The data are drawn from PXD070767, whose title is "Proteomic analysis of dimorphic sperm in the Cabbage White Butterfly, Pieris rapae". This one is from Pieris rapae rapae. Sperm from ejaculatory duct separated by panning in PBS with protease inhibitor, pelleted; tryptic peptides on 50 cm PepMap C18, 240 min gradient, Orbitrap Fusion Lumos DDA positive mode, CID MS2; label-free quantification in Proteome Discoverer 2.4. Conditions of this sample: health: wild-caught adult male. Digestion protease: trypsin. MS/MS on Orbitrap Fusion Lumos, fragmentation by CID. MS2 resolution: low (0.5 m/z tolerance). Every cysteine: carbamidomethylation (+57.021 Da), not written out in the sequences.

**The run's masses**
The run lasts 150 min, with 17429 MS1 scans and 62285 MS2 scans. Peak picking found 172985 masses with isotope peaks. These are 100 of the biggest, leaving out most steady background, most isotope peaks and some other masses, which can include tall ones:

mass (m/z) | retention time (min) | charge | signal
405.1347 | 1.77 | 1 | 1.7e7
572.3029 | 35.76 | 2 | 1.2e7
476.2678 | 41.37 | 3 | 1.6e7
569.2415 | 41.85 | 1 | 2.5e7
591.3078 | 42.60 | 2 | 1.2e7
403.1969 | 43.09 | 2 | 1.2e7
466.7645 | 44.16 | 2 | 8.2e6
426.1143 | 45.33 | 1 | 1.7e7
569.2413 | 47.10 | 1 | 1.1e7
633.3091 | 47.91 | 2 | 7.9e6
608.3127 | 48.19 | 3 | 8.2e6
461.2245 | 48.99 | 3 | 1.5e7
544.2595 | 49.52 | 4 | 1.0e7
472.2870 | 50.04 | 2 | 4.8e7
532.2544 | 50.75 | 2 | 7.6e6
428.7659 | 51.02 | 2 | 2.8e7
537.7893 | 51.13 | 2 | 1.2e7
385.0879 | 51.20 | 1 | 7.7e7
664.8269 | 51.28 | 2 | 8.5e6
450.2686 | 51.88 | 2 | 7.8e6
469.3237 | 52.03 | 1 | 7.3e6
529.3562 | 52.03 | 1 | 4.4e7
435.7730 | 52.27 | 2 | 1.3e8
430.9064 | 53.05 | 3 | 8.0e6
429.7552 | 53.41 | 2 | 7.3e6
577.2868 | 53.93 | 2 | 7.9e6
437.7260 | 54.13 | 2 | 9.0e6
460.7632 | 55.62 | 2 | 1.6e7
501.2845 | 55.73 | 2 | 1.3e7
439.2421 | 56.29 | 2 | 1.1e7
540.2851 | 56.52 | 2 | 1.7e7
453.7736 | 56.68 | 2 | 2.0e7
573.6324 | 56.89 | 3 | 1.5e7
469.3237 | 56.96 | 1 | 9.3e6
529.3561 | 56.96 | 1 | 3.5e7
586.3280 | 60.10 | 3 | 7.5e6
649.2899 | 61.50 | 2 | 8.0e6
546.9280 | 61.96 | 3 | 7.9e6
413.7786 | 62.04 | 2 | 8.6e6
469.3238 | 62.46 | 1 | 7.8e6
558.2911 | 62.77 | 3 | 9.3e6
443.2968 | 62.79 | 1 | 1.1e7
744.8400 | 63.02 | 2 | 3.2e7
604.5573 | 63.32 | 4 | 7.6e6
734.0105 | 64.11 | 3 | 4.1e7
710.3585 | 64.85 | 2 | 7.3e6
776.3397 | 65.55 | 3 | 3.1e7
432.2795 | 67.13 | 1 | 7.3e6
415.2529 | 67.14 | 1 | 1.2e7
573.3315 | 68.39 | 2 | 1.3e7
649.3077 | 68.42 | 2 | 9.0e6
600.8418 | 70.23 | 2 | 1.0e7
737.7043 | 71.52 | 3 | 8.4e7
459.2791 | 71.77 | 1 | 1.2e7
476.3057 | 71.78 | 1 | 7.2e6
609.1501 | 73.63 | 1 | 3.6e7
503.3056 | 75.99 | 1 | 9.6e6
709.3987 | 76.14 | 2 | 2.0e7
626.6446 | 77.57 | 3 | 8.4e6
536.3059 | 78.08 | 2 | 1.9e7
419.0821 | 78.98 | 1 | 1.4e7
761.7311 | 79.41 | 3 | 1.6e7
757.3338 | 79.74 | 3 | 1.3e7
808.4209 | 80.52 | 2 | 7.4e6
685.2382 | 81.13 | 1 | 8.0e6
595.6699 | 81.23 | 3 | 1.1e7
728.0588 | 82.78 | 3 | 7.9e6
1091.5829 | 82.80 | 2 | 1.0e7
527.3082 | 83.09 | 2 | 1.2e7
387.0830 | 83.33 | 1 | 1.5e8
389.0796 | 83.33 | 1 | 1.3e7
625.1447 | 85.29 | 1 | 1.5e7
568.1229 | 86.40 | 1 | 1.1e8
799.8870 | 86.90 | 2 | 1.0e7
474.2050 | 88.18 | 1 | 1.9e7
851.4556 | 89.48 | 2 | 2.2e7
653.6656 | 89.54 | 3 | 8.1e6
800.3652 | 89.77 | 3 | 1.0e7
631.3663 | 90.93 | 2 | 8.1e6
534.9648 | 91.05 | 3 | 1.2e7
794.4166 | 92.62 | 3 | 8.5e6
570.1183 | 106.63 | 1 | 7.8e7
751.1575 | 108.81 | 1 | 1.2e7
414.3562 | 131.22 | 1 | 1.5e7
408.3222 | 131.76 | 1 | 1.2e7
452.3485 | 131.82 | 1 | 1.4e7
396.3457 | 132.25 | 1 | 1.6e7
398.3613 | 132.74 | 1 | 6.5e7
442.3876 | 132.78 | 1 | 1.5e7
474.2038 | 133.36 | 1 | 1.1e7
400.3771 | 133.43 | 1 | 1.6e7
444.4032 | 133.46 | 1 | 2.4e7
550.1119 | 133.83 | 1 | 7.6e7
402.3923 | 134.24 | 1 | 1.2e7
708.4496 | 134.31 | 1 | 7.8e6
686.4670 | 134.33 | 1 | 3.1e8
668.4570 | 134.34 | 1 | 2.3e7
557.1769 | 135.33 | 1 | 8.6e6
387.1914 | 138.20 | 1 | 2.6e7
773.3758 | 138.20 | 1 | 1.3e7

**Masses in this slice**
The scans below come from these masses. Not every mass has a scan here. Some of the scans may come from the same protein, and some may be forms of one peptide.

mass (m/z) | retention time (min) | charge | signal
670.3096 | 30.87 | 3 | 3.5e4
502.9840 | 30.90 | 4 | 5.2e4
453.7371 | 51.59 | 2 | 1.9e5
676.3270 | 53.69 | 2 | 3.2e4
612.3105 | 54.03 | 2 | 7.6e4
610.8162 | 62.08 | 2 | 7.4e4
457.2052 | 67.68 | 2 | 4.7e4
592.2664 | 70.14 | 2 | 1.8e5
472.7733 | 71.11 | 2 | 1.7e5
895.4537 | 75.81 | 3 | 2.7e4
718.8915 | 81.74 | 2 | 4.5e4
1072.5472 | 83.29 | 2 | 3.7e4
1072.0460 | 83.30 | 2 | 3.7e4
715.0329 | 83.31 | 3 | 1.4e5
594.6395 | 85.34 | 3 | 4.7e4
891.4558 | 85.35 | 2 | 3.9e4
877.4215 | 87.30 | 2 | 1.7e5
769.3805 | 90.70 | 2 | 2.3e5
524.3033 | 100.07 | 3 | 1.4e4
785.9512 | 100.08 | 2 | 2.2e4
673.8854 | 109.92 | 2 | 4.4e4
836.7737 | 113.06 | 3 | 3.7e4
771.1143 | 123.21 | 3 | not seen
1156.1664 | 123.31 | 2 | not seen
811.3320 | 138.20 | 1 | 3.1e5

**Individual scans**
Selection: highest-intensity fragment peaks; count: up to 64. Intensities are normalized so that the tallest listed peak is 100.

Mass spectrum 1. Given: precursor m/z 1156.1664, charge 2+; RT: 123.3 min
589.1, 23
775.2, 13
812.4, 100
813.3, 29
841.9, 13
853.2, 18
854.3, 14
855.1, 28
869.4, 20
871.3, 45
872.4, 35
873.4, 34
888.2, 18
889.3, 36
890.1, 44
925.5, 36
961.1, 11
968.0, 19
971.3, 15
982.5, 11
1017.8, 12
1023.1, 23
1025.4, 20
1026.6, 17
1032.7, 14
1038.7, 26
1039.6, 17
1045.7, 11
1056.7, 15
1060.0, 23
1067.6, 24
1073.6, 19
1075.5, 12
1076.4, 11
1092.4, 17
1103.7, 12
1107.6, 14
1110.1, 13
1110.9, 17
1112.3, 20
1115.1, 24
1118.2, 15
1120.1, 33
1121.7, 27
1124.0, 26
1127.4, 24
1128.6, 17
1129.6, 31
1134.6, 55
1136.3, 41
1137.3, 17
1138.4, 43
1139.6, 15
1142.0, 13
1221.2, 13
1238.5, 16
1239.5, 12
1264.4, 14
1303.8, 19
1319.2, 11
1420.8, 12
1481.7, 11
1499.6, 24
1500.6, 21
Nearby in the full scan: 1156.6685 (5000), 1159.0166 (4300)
Ions assigned: y8 = 812.4; y9 = 925.5; y10 = 1038.7; y12 = 1238.5; b11 = 1073.6; b15 = 1499.6; b15-H2O = 1481.7; y8 M+1 = 813.3; y10 M+1 = 1039.6; y12 M+1 = 1239.5
Putative peptide: VAAATLVQGYVAELLPSVLAGLR
Conf.: 60%
Alternative assignments: none found
From: Radial spoke head protein 3 homolog (PMACD_LOCUS844, A0A821LNM7, Pieris macdunnoughi), if the peptide is right

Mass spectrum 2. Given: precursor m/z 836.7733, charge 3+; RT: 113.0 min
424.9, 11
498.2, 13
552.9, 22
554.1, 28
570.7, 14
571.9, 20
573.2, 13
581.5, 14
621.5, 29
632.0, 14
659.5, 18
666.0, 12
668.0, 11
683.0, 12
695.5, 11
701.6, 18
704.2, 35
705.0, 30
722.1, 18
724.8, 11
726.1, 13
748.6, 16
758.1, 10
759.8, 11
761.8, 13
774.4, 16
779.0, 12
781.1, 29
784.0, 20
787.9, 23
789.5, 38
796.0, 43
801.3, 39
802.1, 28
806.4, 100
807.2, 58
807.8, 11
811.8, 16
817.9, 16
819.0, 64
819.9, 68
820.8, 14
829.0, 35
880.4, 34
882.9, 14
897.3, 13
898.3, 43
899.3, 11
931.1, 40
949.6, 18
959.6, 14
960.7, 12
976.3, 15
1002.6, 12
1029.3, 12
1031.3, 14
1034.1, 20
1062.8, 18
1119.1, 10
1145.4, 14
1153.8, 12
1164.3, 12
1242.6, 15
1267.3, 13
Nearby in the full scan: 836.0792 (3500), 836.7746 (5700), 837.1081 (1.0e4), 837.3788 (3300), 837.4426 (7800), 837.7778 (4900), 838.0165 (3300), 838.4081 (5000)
Ions assigned: y11^2+ = 621.5; y12^2+ = 701.6; y13^2+ = 758.1; y14^2+ = 806.4; y16^2+ = 898.3; b8 = 897.3; b12^2+ = 683.0; b14^2+ = 796.0; b8-NH3 = 880.4
Putative peptide: EDLLNQALPICPIILDWTANAK
Conf.: 90%
Alternative assignments: none found
From: Phosphoserine aminotransferase (PIBRA_LOCUS8063, A0A9P0TLS9, Pieris brassicae)

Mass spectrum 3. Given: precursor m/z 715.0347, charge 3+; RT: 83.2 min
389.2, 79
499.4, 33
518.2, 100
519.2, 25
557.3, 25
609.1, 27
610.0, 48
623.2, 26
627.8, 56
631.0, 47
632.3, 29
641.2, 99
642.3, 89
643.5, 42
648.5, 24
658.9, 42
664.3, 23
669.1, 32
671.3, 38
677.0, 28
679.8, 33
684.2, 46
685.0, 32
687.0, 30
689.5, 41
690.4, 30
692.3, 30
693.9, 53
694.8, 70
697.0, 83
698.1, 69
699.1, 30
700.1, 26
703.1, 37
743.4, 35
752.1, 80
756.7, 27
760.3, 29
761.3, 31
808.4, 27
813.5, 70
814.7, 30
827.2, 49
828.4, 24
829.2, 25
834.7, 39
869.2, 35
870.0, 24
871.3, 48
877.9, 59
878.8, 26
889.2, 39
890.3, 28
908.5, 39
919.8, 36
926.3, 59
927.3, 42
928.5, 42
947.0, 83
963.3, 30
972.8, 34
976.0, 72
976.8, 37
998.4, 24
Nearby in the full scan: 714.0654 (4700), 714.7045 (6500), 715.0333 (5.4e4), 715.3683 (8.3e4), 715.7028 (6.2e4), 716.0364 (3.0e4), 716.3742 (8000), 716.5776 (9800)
Ions assigned: y3 = 389.2; y4 = 518.2; y5 = 631.0; y6 = 760.3; y7 = 889.2; y10^2+ = 609.1; y11^2+ = 658.9; y13^2+ = 752.1; y14^2+ = 808.4; b6 = 641.2; b8 = 827.2; b9 = 926.3; b10^2+ = 499.4; b12^2+ = 627.8; b13^2+ = 692.3; b14^2+ = 756.7; b15^2+ = 813.5; b16^2+ = 877.9; b17^2+ = 928.5; b6-H2O = 623.2; y4 M+1 = 519.2; b8 M+1 = 828.4; y7 M+1 = 890.3; b9 M+1 = 927.3
Putative peptide: TVQQALGEVAQEEELETLR
Conf.: 99%
Alternative assignments: none found
From: Radial spoke head protein 3 homolog (PMACD_LOCUS844, A0A821LNM7, Pieris macdunnoughi)

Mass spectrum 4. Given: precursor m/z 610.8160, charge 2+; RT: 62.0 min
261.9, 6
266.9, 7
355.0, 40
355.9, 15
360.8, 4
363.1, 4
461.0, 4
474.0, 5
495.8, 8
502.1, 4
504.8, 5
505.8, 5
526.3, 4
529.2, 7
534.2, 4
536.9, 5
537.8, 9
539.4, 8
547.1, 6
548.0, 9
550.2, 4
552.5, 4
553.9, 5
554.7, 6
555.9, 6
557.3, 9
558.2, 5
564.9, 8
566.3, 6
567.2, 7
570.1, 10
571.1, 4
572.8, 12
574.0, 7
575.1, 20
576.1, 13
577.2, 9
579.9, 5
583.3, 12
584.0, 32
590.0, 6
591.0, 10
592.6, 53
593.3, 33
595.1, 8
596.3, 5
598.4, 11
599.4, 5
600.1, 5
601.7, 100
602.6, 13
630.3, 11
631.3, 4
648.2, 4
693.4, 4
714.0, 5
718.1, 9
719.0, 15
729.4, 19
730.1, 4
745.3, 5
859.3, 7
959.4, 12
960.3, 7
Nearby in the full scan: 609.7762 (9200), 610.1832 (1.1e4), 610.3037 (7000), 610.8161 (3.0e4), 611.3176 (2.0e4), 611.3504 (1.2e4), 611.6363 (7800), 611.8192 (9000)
Ions assigned: y4 = 502.1; y5 = 630.3; y6 = 729.4; y8 = 959.4; b2 = 261.9; b3 = 363.1; b5 = 591.0; b6 = 719.0; b4-H2O = 474.0; parent-H2O^2+ = 601.7; y5 M+1 = 631.3; y8 M+1 = 960.3
Putative peptide: FNTEVQDIVR
Conf.: 99%
Alternative assignments: none found
From: Phosphoserine aminotransferase (PIBRA_LOCUS8063, A0A9P0TLS9, Pieris brassicae)

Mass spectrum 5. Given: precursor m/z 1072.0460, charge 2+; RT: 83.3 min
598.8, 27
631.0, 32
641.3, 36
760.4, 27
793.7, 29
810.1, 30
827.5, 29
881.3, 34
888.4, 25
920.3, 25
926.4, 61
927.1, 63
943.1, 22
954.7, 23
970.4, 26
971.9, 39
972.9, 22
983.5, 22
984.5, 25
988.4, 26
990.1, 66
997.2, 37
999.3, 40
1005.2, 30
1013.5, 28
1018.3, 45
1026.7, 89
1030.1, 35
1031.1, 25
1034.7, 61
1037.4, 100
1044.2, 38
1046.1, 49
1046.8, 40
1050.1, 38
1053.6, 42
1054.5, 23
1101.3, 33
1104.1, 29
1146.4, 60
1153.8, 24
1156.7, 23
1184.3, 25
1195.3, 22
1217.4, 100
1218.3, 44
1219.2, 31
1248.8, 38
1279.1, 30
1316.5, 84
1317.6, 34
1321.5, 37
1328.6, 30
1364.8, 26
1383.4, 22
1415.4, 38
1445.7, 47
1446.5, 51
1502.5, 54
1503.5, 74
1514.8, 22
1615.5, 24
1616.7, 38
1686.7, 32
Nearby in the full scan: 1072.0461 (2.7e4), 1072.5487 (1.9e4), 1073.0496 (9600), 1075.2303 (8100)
The same neutral mass as scan 3, at another charge and at about the same time. The peaks in common include scan 3's b6, b8, b9 and y6.
Ions assigned: y6 = 760.4; y8 = 1018.3; y9 = 1146.4; y10 = 1217.4; y11 = 1316.5; y12 = 1445.7; y13 = 1502.5; y14 = 1615.5; y15 = 1686.7; y17^2+ = 971.9; b6 = 641.3; b8 = 827.5; b9 = 926.4; b13 = 1383.4; b8-NH3 = 810.1; y10 M+1 = 1218.3; y11 M+1 = 1317.6
Putative peptide: TVQQALGEVAQEEELETLR
Conf.: 99%
Alternative assignments: none found
From: Radial spoke head protein 3 homolog (PMACD_LOCUS844, A0A821LNM7, Pieris macdunnoughi)

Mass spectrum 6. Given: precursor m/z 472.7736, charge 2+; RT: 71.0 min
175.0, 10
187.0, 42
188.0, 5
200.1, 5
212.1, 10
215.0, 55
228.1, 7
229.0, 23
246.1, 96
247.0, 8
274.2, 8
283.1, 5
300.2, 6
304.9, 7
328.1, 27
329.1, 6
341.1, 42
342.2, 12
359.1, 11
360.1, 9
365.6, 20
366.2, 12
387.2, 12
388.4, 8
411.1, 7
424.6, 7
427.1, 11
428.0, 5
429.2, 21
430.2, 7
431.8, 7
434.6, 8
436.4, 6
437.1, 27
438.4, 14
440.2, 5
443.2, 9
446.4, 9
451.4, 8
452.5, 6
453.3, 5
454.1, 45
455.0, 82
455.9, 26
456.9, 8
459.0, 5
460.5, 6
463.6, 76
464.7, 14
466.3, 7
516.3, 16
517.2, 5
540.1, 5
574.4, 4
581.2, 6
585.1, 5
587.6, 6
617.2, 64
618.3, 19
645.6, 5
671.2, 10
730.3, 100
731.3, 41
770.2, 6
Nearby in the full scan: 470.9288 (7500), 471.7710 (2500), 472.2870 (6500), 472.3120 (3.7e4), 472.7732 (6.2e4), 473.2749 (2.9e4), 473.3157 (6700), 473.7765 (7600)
Ions assigned: y1 = 175.0; y2 = 274.2; y3 = 387.2; y4 = 516.3; y5 = 617.2; y6 = 730.3; y6^2+ = 365.6; b2 = 215.0; b3 = 328.1; b4 = 429.2; b6 = 671.2; b7 = 770.2; b4-H2O = 411.1; a2 = 187.0; parent-H2O^2+ = 463.6; b4 M+1 = 430.2; y4 M+1 = 517.2; y5 M+1 = 618.3; y6 M+1 = 731.3
Putative peptide: DVITEIVR
Conf.: 99%
Alternative assignments: none found
From: Radial spoke head protein 3 homolog (PMACD_LOCUS844, A0A821LNM7, Pieris macdunnoughi)

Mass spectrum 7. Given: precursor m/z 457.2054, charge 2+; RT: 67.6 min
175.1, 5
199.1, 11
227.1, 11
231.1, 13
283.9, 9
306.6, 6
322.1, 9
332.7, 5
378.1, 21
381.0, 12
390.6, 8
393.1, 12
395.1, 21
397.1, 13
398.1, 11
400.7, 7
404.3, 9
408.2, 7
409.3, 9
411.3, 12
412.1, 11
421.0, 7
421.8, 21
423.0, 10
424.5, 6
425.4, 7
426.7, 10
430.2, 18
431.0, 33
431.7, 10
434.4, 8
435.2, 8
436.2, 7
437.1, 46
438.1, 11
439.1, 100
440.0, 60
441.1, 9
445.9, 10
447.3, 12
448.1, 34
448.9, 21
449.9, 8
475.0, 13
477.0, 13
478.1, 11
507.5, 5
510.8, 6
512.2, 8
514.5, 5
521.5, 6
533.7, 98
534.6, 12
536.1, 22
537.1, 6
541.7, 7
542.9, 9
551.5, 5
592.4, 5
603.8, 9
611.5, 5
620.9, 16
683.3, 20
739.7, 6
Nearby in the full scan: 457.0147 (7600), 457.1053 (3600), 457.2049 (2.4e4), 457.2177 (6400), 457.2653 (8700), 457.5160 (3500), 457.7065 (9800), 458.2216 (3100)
Ions assigned: y1 = 175.1; y2 = 322.1; y3 = 437.1; y4 = 536.1; y5 = 683.3; b2 = 231.1; b3 = 378.1; b4 = 477.0; parent-H2O^2+ = 448.1; y3 M+1 = 438.1; y4 M+1 = 537.1
Putative peptide: DDFVDFR
Conf.: 95%
Alternative assignments: none found
From: Uncharacterized protein (PMACD_LOCUS13817, A0A821WU86, Pieris macdunnoughi)

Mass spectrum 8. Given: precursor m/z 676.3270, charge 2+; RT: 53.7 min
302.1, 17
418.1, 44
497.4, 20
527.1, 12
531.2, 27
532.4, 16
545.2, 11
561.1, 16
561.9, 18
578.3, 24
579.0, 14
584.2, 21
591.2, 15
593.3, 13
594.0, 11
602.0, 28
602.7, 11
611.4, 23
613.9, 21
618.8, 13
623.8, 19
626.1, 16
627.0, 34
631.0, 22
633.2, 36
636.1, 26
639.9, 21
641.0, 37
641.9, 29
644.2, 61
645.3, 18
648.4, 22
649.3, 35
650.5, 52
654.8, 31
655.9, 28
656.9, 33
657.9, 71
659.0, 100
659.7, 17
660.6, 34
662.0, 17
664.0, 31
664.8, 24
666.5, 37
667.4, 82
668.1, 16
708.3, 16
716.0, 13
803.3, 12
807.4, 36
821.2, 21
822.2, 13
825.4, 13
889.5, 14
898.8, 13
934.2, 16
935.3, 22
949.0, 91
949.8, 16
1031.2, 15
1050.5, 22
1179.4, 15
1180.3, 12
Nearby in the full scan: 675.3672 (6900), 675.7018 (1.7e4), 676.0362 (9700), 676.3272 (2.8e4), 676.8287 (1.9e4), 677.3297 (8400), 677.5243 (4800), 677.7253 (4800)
Ions assigned: y3 = 418.1; y4 = 531.2; y5 = 644.2; y6 = 807.4; y7 = 935.3; y8 = 1050.5; y9 = 1179.4; b3 = 302.1; b5 = 545.2; b6 = 708.3; b7 = 821.2; b8 = 934.2; b5-H2O = 527.1; b7-H2O = 803.3; parent-H2O^2+ = 667.4; y5 M+1 = 645.3; b7 M+1 = 822.2; y9 M+1 = 1180.3
Putative peptide: TAEDQYLINER
Conf.: 99%
Alternative assignments: none found
From: Uncharacterized protein (PIBRA_LOCUS1431, A0A9P0T1H3, Pieris brassicae)

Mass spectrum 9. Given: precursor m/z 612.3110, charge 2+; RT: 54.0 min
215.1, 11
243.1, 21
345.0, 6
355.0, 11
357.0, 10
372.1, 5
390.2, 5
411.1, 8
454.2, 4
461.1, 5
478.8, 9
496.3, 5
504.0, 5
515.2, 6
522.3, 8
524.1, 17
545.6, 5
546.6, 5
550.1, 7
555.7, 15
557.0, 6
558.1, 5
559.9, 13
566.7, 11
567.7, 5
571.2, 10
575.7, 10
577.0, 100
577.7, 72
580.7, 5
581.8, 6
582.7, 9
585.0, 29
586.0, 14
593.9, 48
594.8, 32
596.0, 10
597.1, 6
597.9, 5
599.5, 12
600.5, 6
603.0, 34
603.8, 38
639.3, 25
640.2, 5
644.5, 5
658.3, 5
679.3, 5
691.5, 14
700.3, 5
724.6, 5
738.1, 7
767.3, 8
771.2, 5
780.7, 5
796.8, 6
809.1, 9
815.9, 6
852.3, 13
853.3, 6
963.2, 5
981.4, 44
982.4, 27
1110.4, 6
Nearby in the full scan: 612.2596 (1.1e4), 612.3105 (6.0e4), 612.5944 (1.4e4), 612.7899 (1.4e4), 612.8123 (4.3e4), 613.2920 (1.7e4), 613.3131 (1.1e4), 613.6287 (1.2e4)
Ions assigned: y3 = 411.1; y4 = 524.1; y5 = 639.3; y7 = 852.3; y8 = 981.4; y9 = 1110.4; y9^2+ = 555.7; b2 = 243.1; b3 = 372.1; b5 = 585.0; b6 = 700.3; y8-H2O = 963.2; a2 = 215.1; parent-H2O^2+ = 603.0; b5 M+1 = 586.0; y5 M+1 = 640.2; y7 M+1 = 853.3; y8 M+1 = 982.4
Putative peptide: IEENVDLYTK
Conf.: 99%
Alternative assignments: none found
From: Uncharacterized protein (PMACD_LOCUS13817, A0A821WU86, Pieris macdunnoughi)

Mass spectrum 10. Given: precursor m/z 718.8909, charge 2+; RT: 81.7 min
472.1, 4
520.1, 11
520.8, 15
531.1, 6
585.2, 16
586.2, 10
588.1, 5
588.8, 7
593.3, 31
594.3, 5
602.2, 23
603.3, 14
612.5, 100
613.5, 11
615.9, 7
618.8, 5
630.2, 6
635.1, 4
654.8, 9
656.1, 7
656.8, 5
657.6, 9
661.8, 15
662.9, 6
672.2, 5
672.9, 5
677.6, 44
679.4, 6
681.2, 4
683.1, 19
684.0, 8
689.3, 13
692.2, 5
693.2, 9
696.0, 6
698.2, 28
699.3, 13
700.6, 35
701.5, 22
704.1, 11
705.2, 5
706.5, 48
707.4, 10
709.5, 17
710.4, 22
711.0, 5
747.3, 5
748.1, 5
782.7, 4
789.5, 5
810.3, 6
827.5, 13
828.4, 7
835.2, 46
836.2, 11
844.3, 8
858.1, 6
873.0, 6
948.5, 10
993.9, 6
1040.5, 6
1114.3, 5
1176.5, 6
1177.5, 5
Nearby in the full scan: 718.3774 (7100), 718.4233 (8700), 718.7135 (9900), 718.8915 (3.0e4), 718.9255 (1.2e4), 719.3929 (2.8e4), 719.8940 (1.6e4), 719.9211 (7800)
Ions assigned: y5 = 593.3; y7 = 835.2; y8 = 948.5; y10 = 1176.5; y10^2+ = 588.8; b5 = 602.2; b7 = 844.3; b9 = 1040.5; b4-NH3 = 472.1; b5-NH3 = 585.2; b6-NH3 = 698.2; b7-NH3 = 827.5; y5 M+1 = 594.3; b6-NH3 M+1 = 699.3; b7-NH3 M+1 = 828.4; y7 M+1 = 836.2; y10 M+1 = 1177.5
Putative peptide: LFNNILEPVSYK
Conf.: 90%
Alternative assignments: none found
From: Uncharacterized protein (PMACD_LOCUS13817, A0A821WU86, Pieris macdunnoughi)

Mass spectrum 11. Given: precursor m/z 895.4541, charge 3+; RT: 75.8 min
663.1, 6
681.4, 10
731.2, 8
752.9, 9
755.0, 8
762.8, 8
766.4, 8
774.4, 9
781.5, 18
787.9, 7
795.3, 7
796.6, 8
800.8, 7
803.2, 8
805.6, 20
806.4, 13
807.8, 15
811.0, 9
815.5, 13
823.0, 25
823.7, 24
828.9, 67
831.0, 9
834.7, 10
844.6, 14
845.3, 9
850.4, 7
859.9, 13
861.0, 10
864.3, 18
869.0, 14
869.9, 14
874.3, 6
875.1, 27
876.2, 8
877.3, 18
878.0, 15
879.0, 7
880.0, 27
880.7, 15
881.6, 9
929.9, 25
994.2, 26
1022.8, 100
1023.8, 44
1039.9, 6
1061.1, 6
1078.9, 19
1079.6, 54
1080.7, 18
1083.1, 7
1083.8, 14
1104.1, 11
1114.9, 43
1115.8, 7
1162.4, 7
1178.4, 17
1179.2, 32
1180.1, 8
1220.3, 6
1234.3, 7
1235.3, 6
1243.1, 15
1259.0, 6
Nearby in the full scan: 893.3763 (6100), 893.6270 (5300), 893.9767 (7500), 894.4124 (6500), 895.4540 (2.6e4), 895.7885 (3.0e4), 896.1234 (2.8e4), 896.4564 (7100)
Compared with scan 3, the neutral mass is about 541.26 Da heavier. Shared peaks include scan 3's b16^2+. Moved by the same mass, divided by the ion's charge: scan 3's y10^2+ to 880.0 (y14^2+ here), y11^2+ to 929.9 (y15^2+ here), y13^2+ to 1022.8 (y17^2+ here).
Ions assigned: y13^2+ = 844.6; y14^2+ = 880.0; y15^2+ = 929.9; y16^2+ = 994.2; y17^2+ = 1022.8; y19^2+ = 1114.9; y21^3+ = 828.9; b16^2+ = 878.0; b7-NH3 = 681.4
Putative peptide: TVQQALGEVAQEEELETLREQQR
Conf.: 90%
Alternative assignments: none found
From: Radial spoke head protein 3 homolog (PMACD_LOCUS844, A0A821LNM7, Pieris macdunnoughi)

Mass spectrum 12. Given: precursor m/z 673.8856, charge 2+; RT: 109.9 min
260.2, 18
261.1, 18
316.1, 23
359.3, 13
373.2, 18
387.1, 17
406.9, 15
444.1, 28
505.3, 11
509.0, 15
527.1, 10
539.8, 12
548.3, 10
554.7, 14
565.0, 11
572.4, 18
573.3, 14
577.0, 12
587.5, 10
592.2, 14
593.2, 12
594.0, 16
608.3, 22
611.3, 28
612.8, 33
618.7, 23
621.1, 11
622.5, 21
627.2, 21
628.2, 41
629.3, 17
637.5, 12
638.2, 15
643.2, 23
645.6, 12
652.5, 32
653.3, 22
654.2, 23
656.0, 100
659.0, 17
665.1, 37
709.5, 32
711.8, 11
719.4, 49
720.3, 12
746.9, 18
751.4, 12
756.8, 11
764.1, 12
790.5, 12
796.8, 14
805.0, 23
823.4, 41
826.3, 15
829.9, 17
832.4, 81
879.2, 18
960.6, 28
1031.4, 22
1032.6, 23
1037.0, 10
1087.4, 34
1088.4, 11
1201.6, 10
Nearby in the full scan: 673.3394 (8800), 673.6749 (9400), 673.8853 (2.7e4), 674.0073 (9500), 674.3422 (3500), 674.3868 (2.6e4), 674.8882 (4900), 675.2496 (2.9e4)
Ions assigned: y2 = 260.2; y3 = 373.2; y4 = 444.1; y5 = 572.4; y6 = 719.4; y7 = 832.4; y8 = 960.6; y9 = 1031.4; b3 = 316.1; b4 = 387.1; b6 = 628.2; b10 = 1087.4; b6-NH3 = 611.3; parent-H2O^2+ = 665.1; b6 M+1 = 629.3; y6 M+1 = 720.3; b10 M+1 = 1088.4
Putative peptide: SDLAQIFQALLK
Conf.: 99%
Alternative assignments: none found
From: Protein phosphatase PP2A regulatory subunit A (PIBRA_LOCUS12760, A0A9P0TR92, Pieris brassicae)

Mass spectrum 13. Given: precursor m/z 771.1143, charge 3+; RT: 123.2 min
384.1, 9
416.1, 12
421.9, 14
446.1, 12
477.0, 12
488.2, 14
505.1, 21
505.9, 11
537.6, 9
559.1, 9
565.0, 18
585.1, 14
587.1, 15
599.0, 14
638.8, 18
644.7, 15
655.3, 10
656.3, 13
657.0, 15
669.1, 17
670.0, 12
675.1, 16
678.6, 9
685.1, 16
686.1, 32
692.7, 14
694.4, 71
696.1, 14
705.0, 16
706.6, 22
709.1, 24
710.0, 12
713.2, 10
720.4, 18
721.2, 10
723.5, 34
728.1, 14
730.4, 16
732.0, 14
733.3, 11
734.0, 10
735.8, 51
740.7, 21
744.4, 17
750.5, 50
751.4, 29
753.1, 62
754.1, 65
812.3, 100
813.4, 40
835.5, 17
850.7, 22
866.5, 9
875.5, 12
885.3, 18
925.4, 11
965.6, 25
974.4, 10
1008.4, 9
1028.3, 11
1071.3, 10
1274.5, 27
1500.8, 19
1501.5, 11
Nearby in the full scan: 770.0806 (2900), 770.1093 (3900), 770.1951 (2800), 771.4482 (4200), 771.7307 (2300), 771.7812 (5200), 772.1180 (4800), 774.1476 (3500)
Ions assigned: y4 = 416.1; y8 = 812.3; y9 = 925.4; y13^2+ = 669.1; y14 = 1500.8; y21^2+ = 1071.3; b8 = 754.1; b10 = 974.4; b11^2+ = 537.6; b14^2+ = 694.4; b15^2+ = 750.5; y8 M+1 = 813.4
Putative peptide: VAAATLVQGYVAELLPSVLAGLR
Conf.: 80%
Alternative assignments: none found
From: Radial spoke head protein 3 homolog (PMACD_LOCUS844, A0A821LNM7, Pieris macdunnoughi), if the peptide is right

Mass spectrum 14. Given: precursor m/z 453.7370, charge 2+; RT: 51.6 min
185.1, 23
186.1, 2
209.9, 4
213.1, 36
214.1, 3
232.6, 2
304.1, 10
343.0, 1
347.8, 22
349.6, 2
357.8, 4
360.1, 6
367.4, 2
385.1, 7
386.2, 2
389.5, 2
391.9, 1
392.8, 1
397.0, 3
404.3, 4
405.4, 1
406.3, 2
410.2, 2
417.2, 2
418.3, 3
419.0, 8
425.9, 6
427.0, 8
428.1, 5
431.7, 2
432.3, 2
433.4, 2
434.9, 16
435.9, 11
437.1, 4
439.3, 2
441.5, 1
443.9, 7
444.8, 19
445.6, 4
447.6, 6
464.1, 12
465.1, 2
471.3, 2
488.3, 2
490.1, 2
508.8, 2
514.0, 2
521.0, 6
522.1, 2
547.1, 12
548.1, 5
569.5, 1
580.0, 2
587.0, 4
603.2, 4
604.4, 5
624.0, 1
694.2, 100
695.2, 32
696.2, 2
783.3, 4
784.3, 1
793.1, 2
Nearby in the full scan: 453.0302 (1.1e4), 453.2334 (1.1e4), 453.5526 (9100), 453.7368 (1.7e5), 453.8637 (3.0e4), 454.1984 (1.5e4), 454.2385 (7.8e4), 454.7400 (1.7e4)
Ions assigned: y2 = 304.1; y3 = 419.0; y5 = 547.1; y6 = 694.2; y6^2+ = 347.8; b2 = 213.1; b3 = 360.1; b6 = 603.2; a2 = 185.1; parent-H2O^2+ = 444.8; y5 M+1 = 548.1; y6 M+1 = 695.2
Putative peptide: LVFGADER
Conf.: 99%
Alternative assignments: none found
From: Uncharacterized protein (PMACD_LOCUS13817, A0A821WU86, Pieris macdunnoughi)

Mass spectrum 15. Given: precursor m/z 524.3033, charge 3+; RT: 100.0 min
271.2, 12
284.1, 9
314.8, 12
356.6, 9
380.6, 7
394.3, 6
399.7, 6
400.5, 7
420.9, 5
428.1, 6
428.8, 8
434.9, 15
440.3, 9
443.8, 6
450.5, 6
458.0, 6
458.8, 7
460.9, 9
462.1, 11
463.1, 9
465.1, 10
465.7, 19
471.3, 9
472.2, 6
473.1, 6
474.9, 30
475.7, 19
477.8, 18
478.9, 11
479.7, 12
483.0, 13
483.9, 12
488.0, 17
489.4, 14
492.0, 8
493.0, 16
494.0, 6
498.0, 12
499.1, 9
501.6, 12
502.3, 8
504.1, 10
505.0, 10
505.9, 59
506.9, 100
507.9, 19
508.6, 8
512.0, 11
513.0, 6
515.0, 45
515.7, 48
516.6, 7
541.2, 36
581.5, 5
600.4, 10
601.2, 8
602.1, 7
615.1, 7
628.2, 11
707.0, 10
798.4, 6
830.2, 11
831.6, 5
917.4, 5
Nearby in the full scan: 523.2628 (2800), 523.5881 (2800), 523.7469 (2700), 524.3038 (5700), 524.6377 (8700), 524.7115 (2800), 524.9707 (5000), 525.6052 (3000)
Ions assigned: y5 = 541.2; y5^2+ = 271.2; y6 = 628.2; y6^2+ = 314.8; y8 = 798.4; y8^2+ = 399.7; y9^2+ = 465.1; y12^2+ = 615.1; y14^2+ = 707.0; b9 = 830.2; b11^2+ = 515.7; b11-H2O^2+ = 506.9
Putative peptide: SALASVIMGLSPIVGR
Conf.: 90%
Alternative assignments: none found
From: Protein phosphatase PP2A regulatory subunit A (PIBRA_LOCUS12760, A0A9P0TR92, Pieris brassicae)

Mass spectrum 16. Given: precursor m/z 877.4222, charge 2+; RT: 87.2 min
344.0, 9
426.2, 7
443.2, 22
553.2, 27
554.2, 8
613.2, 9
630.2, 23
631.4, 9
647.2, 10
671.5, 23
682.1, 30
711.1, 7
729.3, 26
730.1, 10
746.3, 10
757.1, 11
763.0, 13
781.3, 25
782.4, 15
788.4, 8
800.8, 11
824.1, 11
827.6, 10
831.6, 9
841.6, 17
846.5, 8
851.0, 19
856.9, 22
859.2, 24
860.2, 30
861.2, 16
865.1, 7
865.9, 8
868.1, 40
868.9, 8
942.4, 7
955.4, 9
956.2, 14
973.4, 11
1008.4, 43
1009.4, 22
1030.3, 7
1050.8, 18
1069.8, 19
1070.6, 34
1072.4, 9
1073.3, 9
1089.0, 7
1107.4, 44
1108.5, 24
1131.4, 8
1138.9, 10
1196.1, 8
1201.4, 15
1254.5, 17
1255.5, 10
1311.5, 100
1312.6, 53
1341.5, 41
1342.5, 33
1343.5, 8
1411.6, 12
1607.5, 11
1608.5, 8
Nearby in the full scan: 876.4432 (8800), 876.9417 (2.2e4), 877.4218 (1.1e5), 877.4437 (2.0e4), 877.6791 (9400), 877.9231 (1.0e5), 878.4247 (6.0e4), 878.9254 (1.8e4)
Ions assigned: y4 = 553.2; y5 = 682.1; y6 = 781.3; y8 = 1008.4; y9 = 1107.4; y10 = 1254.5; y11 = 1311.5; y13^2+ = 763.0; b3 = 344.0; b4 = 443.2; b6 = 647.2; b7 = 746.3; b8 = 860.2; b9 = 973.4; b10 = 1072.4; b11 = 1201.4; b14 = 1607.5; b4-NH3 = 426.2; b6-NH3 = 630.2; b7-NH3 = 729.3; b9-H2O = 955.4; b9-NH3 = 956.2; parent-H2O^2+ = 868.1; b6-NH3 M+1 = 631.4; b7-NH3 M+1 = 730.1; y6 M+1 = 782.4; b8 M+1 = 861.2; y8 M+1 = 1009.4; y9 M+1 = 1108.5; y10 M+1 = 1255.5; y11 M+1 = 1312.6; b14 M+1 = 1608.5
Putative peptide: DNNVGFVNLVENYEK
Conf.: 99%
Alternative assignments: none found
From: Uncharacterized protein (PMACD_LOCUS13817, A0A821WU86, Pieris macdunnoughi)

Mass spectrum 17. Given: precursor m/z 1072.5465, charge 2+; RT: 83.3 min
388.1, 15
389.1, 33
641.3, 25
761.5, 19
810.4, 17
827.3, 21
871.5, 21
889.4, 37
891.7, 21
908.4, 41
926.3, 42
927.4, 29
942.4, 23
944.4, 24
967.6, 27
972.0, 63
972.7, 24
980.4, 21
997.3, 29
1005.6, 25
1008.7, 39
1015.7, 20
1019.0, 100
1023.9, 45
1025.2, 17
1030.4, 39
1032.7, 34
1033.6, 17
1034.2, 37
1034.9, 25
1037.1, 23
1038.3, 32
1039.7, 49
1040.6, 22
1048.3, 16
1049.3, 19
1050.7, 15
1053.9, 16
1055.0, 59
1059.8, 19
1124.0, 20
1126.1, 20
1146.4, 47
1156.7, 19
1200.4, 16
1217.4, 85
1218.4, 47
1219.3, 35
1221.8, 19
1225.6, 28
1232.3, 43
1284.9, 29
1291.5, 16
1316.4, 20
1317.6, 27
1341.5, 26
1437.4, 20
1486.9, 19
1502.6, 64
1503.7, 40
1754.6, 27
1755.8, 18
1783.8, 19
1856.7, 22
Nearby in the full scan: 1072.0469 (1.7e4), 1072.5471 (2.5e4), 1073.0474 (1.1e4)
Ions assigned: y3 = 389.1; y7 = 889.4; y9 = 1146.4; y10 = 1217.4; y11 = 1316.4; y13 = 1502.6; y17^2+ = 972.0; b6 = 641.3; b8 = 827.3; b9 = 926.3; b10 = 997.3; b16 = 1754.6; y10-NH3 = 1200.4; b8-NH3 = 810.4; b10-NH3 = 980.4; b9-H2O or y16^2+ = 908.4; b9 M+1 = 927.4; y10 M+1 = 1218.4; y13 M+1 = 1503.7
Putative peptide: TVQQALGEVAQEEELETLR picked at isotope +1
Conf.: 90%
Alternative assignments: none found
From: Radial spoke head protein 3 homolog (PMACD_LOCUS844, A0A821LNM7, Pieris macdunnoughi)

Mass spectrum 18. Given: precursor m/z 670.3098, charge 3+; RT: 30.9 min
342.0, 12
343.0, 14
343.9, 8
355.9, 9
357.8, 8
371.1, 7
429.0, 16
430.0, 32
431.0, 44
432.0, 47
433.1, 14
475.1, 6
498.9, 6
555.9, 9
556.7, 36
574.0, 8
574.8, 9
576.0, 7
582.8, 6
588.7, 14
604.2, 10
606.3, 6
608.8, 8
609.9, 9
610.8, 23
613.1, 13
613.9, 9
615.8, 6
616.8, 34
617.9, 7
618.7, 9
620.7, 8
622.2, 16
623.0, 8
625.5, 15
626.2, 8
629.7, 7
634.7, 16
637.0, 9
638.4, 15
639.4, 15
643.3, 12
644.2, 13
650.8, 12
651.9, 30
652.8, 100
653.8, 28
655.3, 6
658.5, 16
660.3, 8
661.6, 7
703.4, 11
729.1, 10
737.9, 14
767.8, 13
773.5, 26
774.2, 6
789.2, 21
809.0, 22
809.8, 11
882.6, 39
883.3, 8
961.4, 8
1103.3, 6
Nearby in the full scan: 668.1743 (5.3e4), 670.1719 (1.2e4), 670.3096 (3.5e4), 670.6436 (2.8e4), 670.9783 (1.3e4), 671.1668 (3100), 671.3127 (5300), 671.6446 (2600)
Ions assigned: y5 = 475.1; y6 = 604.2; y8 = 789.2; y10 = 961.4; y12 = 1103.3; y13^2+ = 620.7; y15^2+ = 737.9; y16^2+ = 773.5; y17^2+ = 809.0; b13^2+ = 610.8; b14^2+ = 639.4; b15^2+ = 703.4; b16^2+ = 767.8; y4-NH3 = 371.1; y18^3+ or b19^3+ = 588.7; y18^2+ or b19^2+ = 882.6
Putative peptide: GSTFAAHPHAAGDGQESAAAR
Conf.: 99%
Alternative assignments: none found
From: Radial spoke head protein 3 homolog (PMACD_LOCUS844, A0A821LNM7, Pieris macdunnoughi)

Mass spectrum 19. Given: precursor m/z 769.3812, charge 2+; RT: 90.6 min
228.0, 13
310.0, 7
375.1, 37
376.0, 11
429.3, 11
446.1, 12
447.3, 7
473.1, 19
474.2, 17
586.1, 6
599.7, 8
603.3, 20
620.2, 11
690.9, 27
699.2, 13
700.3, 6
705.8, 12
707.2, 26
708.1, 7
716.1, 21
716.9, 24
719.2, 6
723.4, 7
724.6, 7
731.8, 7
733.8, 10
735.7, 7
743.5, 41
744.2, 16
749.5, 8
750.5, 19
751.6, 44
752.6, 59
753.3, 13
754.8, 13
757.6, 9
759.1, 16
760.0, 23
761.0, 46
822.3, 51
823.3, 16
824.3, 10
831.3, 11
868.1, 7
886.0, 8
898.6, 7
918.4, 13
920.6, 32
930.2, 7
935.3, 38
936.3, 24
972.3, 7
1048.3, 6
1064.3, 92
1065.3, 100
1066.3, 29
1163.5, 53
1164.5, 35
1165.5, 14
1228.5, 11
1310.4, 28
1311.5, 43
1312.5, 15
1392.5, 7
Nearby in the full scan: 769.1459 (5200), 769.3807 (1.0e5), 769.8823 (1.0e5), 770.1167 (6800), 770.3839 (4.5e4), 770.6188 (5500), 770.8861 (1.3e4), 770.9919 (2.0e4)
Ions assigned: y2 = 310.0; y3 = 473.1; y4 = 620.2; y5 = 707.2; y6 = 822.3; y7 = 935.3; y8 = 1064.3; y9 = 1163.5; y10 = 1310.4; b2 = 228.0; b3 = 375.1; b5 = 603.3; b6 = 716.1; b7 = 831.3; b8 = 918.4; b9 = 1065.3; b10 = 1228.5; b5-NH3 = 586.1; b6-NH3 = 699.2; b9-NH3 = 1048.3; a4 = 446.1; b3 M+1 = 376.0; b6-NH3 M+1 = 700.3; y5 M+1 = 708.1; y6 M+1 = 823.3; y7 M+1 = 936.3; b9 M+1 = 1066.3; y9 M+1 = 1164.5
Putative peptide: LNFVELDSFYYK
Conf.: 99%
Alternative assignments: none found
From: Uncharacterized protein (PMACD_LOCUS13817, A0A821WU86, Pieris macdunnoughi)

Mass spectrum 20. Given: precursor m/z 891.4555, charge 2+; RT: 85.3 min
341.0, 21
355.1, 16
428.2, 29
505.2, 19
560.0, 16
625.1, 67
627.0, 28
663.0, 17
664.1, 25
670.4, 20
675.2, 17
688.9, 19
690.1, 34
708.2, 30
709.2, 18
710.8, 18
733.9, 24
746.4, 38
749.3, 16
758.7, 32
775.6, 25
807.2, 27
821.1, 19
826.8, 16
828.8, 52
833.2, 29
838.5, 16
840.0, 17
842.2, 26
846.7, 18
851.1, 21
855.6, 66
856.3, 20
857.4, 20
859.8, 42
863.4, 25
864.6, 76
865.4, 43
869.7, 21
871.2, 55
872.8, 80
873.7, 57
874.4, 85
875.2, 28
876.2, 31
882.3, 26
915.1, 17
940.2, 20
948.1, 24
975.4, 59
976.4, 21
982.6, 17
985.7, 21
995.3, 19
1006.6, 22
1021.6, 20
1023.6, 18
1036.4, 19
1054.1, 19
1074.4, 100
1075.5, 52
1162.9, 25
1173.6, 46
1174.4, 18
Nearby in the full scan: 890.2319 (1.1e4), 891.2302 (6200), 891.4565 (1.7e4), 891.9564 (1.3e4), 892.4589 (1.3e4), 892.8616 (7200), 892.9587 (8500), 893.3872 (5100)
Ions assigned: y7 = 746.4; y9 = 874.4; y10 = 975.4; y11 = 1074.4; y12 = 1173.6; b7 = 708.2; b8 = 807.2; b11 = 1036.4; parent-H2O^2+ = 882.3; y9 M+1 = 875.2; y10 M+1 = 976.4; y11 M+1 = 1075.5; y12 M+1 = 1174.4
Putative peptide: TGTADYVVTGAWSALAAK
Conf.: 90%
Alternative assignments: none found
From: Phosphoserine aminotransferase (PIBRA_LOCUS8063, A0A9P0TLS9, Pieris brassicae)

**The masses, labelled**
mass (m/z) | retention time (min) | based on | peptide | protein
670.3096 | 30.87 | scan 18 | GSTFAAHPHAAGDGQESAAAR | Radial spoke head protein 3 homolog (A0A821LNM7)
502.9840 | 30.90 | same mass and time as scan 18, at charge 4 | GSTFAAHPHAAGDGQESAAAR | Radial spoke head protein 3 homolog (A0A821LNM7)
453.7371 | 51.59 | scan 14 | LVFGADER | Uncharacterized protein (A0A821WU86)
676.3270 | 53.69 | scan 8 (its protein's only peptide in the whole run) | TAEDQYLINER | Uncharacterized protein (A0A9P0T1H3) (rests on one peptide)
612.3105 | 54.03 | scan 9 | IEENVDLYTK | Uncharacterized protein (A0A821WU86)
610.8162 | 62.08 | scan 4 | FNTEVQDIVR | Phosphoserine aminotransferase (A0A9P0TLS9)
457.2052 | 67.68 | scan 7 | DDFVDFR | Uncharacterized protein (A0A821WU86)
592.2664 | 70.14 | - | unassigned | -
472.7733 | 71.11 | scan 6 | DVITEIVR | Radial spoke head protein 3 homolog (A0A821LNM7)
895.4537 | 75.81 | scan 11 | TVQQALGEVAQEEELETLREQQR | Radial spoke head protein 3 homolog (A0A821LNM7)
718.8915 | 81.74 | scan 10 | LFNNILEPVSYK | Uncharacterized protein (A0A821WU86)
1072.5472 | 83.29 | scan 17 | TVQQALGEVAQEEELETLR picked at isotope +1 | Radial spoke head protein 3 homolog (A0A821LNM7)
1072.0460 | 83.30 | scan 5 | TVQQALGEVAQEEELETLR | Radial spoke head protein 3 homolog (A0A821LNM7)
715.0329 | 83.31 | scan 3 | TVQQALGEVAQEEELETLR | Radial spoke head protein 3 homolog (A0A821LNM7)
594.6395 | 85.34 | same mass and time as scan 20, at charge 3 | TGTADYVVTGAWSALAAK | Phosphoserine aminotransferase (A0A9P0TLS9)
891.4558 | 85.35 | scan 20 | TGTADYVVTGAWSALAAK | Phosphoserine aminotransferase (A0A9P0TLS9)
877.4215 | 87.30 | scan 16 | DNNVGFVNLVENYEK | Uncharacterized protein (A0A821WU86)
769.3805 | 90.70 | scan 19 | LNFVELDSFYYK | Uncharacterized protein (A0A821WU86)
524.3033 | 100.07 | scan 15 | SALASVIMGLSPIVGR | Protein phosphatase PP2A regulatory subunit A (A0A9P0TR92)
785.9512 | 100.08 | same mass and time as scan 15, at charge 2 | SALASVIMGLSPIVGR | Protein phosphatase PP2A regulatory subunit A (A0A9P0TR92)
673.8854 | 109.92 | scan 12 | SDLAQIFQALLK | Protein phosphatase PP2A regulatory subunit A (A0A9P0TR92)
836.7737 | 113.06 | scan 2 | EDLLNQALPICPIILDWTANAK | Phosphoserine aminotransferase (A0A9P0TLS9)
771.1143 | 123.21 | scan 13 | VAAATLVQGYVAELLPSVLAGLR (uncertain) | Radial spoke head protein 3 homolog (A0A821LNM7), if the peptide is right
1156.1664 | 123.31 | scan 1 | VAAATLVQGYVAELLPSVLAGLR (uncertain) | Radial spoke head protein 3 homolog (A0A821LNM7), if the peptide is right
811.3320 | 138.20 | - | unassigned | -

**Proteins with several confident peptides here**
- Scans 2, 4 and 20: 3 peptides of Phosphoserine aminotransferase (PIBRA_LOCUS8063, A0A9P0TLS9, Pieris brassicae). These scans cover residues 49-58, 91-108 and 209-230 of its 365 residues.
- Scans 3, 5, 6, 11, 17 and 18: 4 peptides of Radial spoke head protein 3 homolog (PMACD_LOCUS844, A0A821LNM7, Pieris macdunnoughi). These scans cover residues 154-174, 278-300 and 407-414 of its 458 residues. Scans 1 and 13 may belong here too.
- Scans 7, 9, 10, 14, 16 and 19: 6 peptides of Uncharacterized protein (PMACD_LOCUS13817, A0A821WU86, Pieris macdunnoughi). These scans cover residues 43-54, 65-74, 326-340, 372-379, 552-563 and 658-664 of its 744 residues.
- Scans 12 and 15: 2 peptides of Protein phosphatase PP2A regulatory subunit A (PIBRA_LOCUS12760, A0A9P0TR92, Pieris brassicae). These scans cover residues 283-294 and 345-360 of its 590 residues.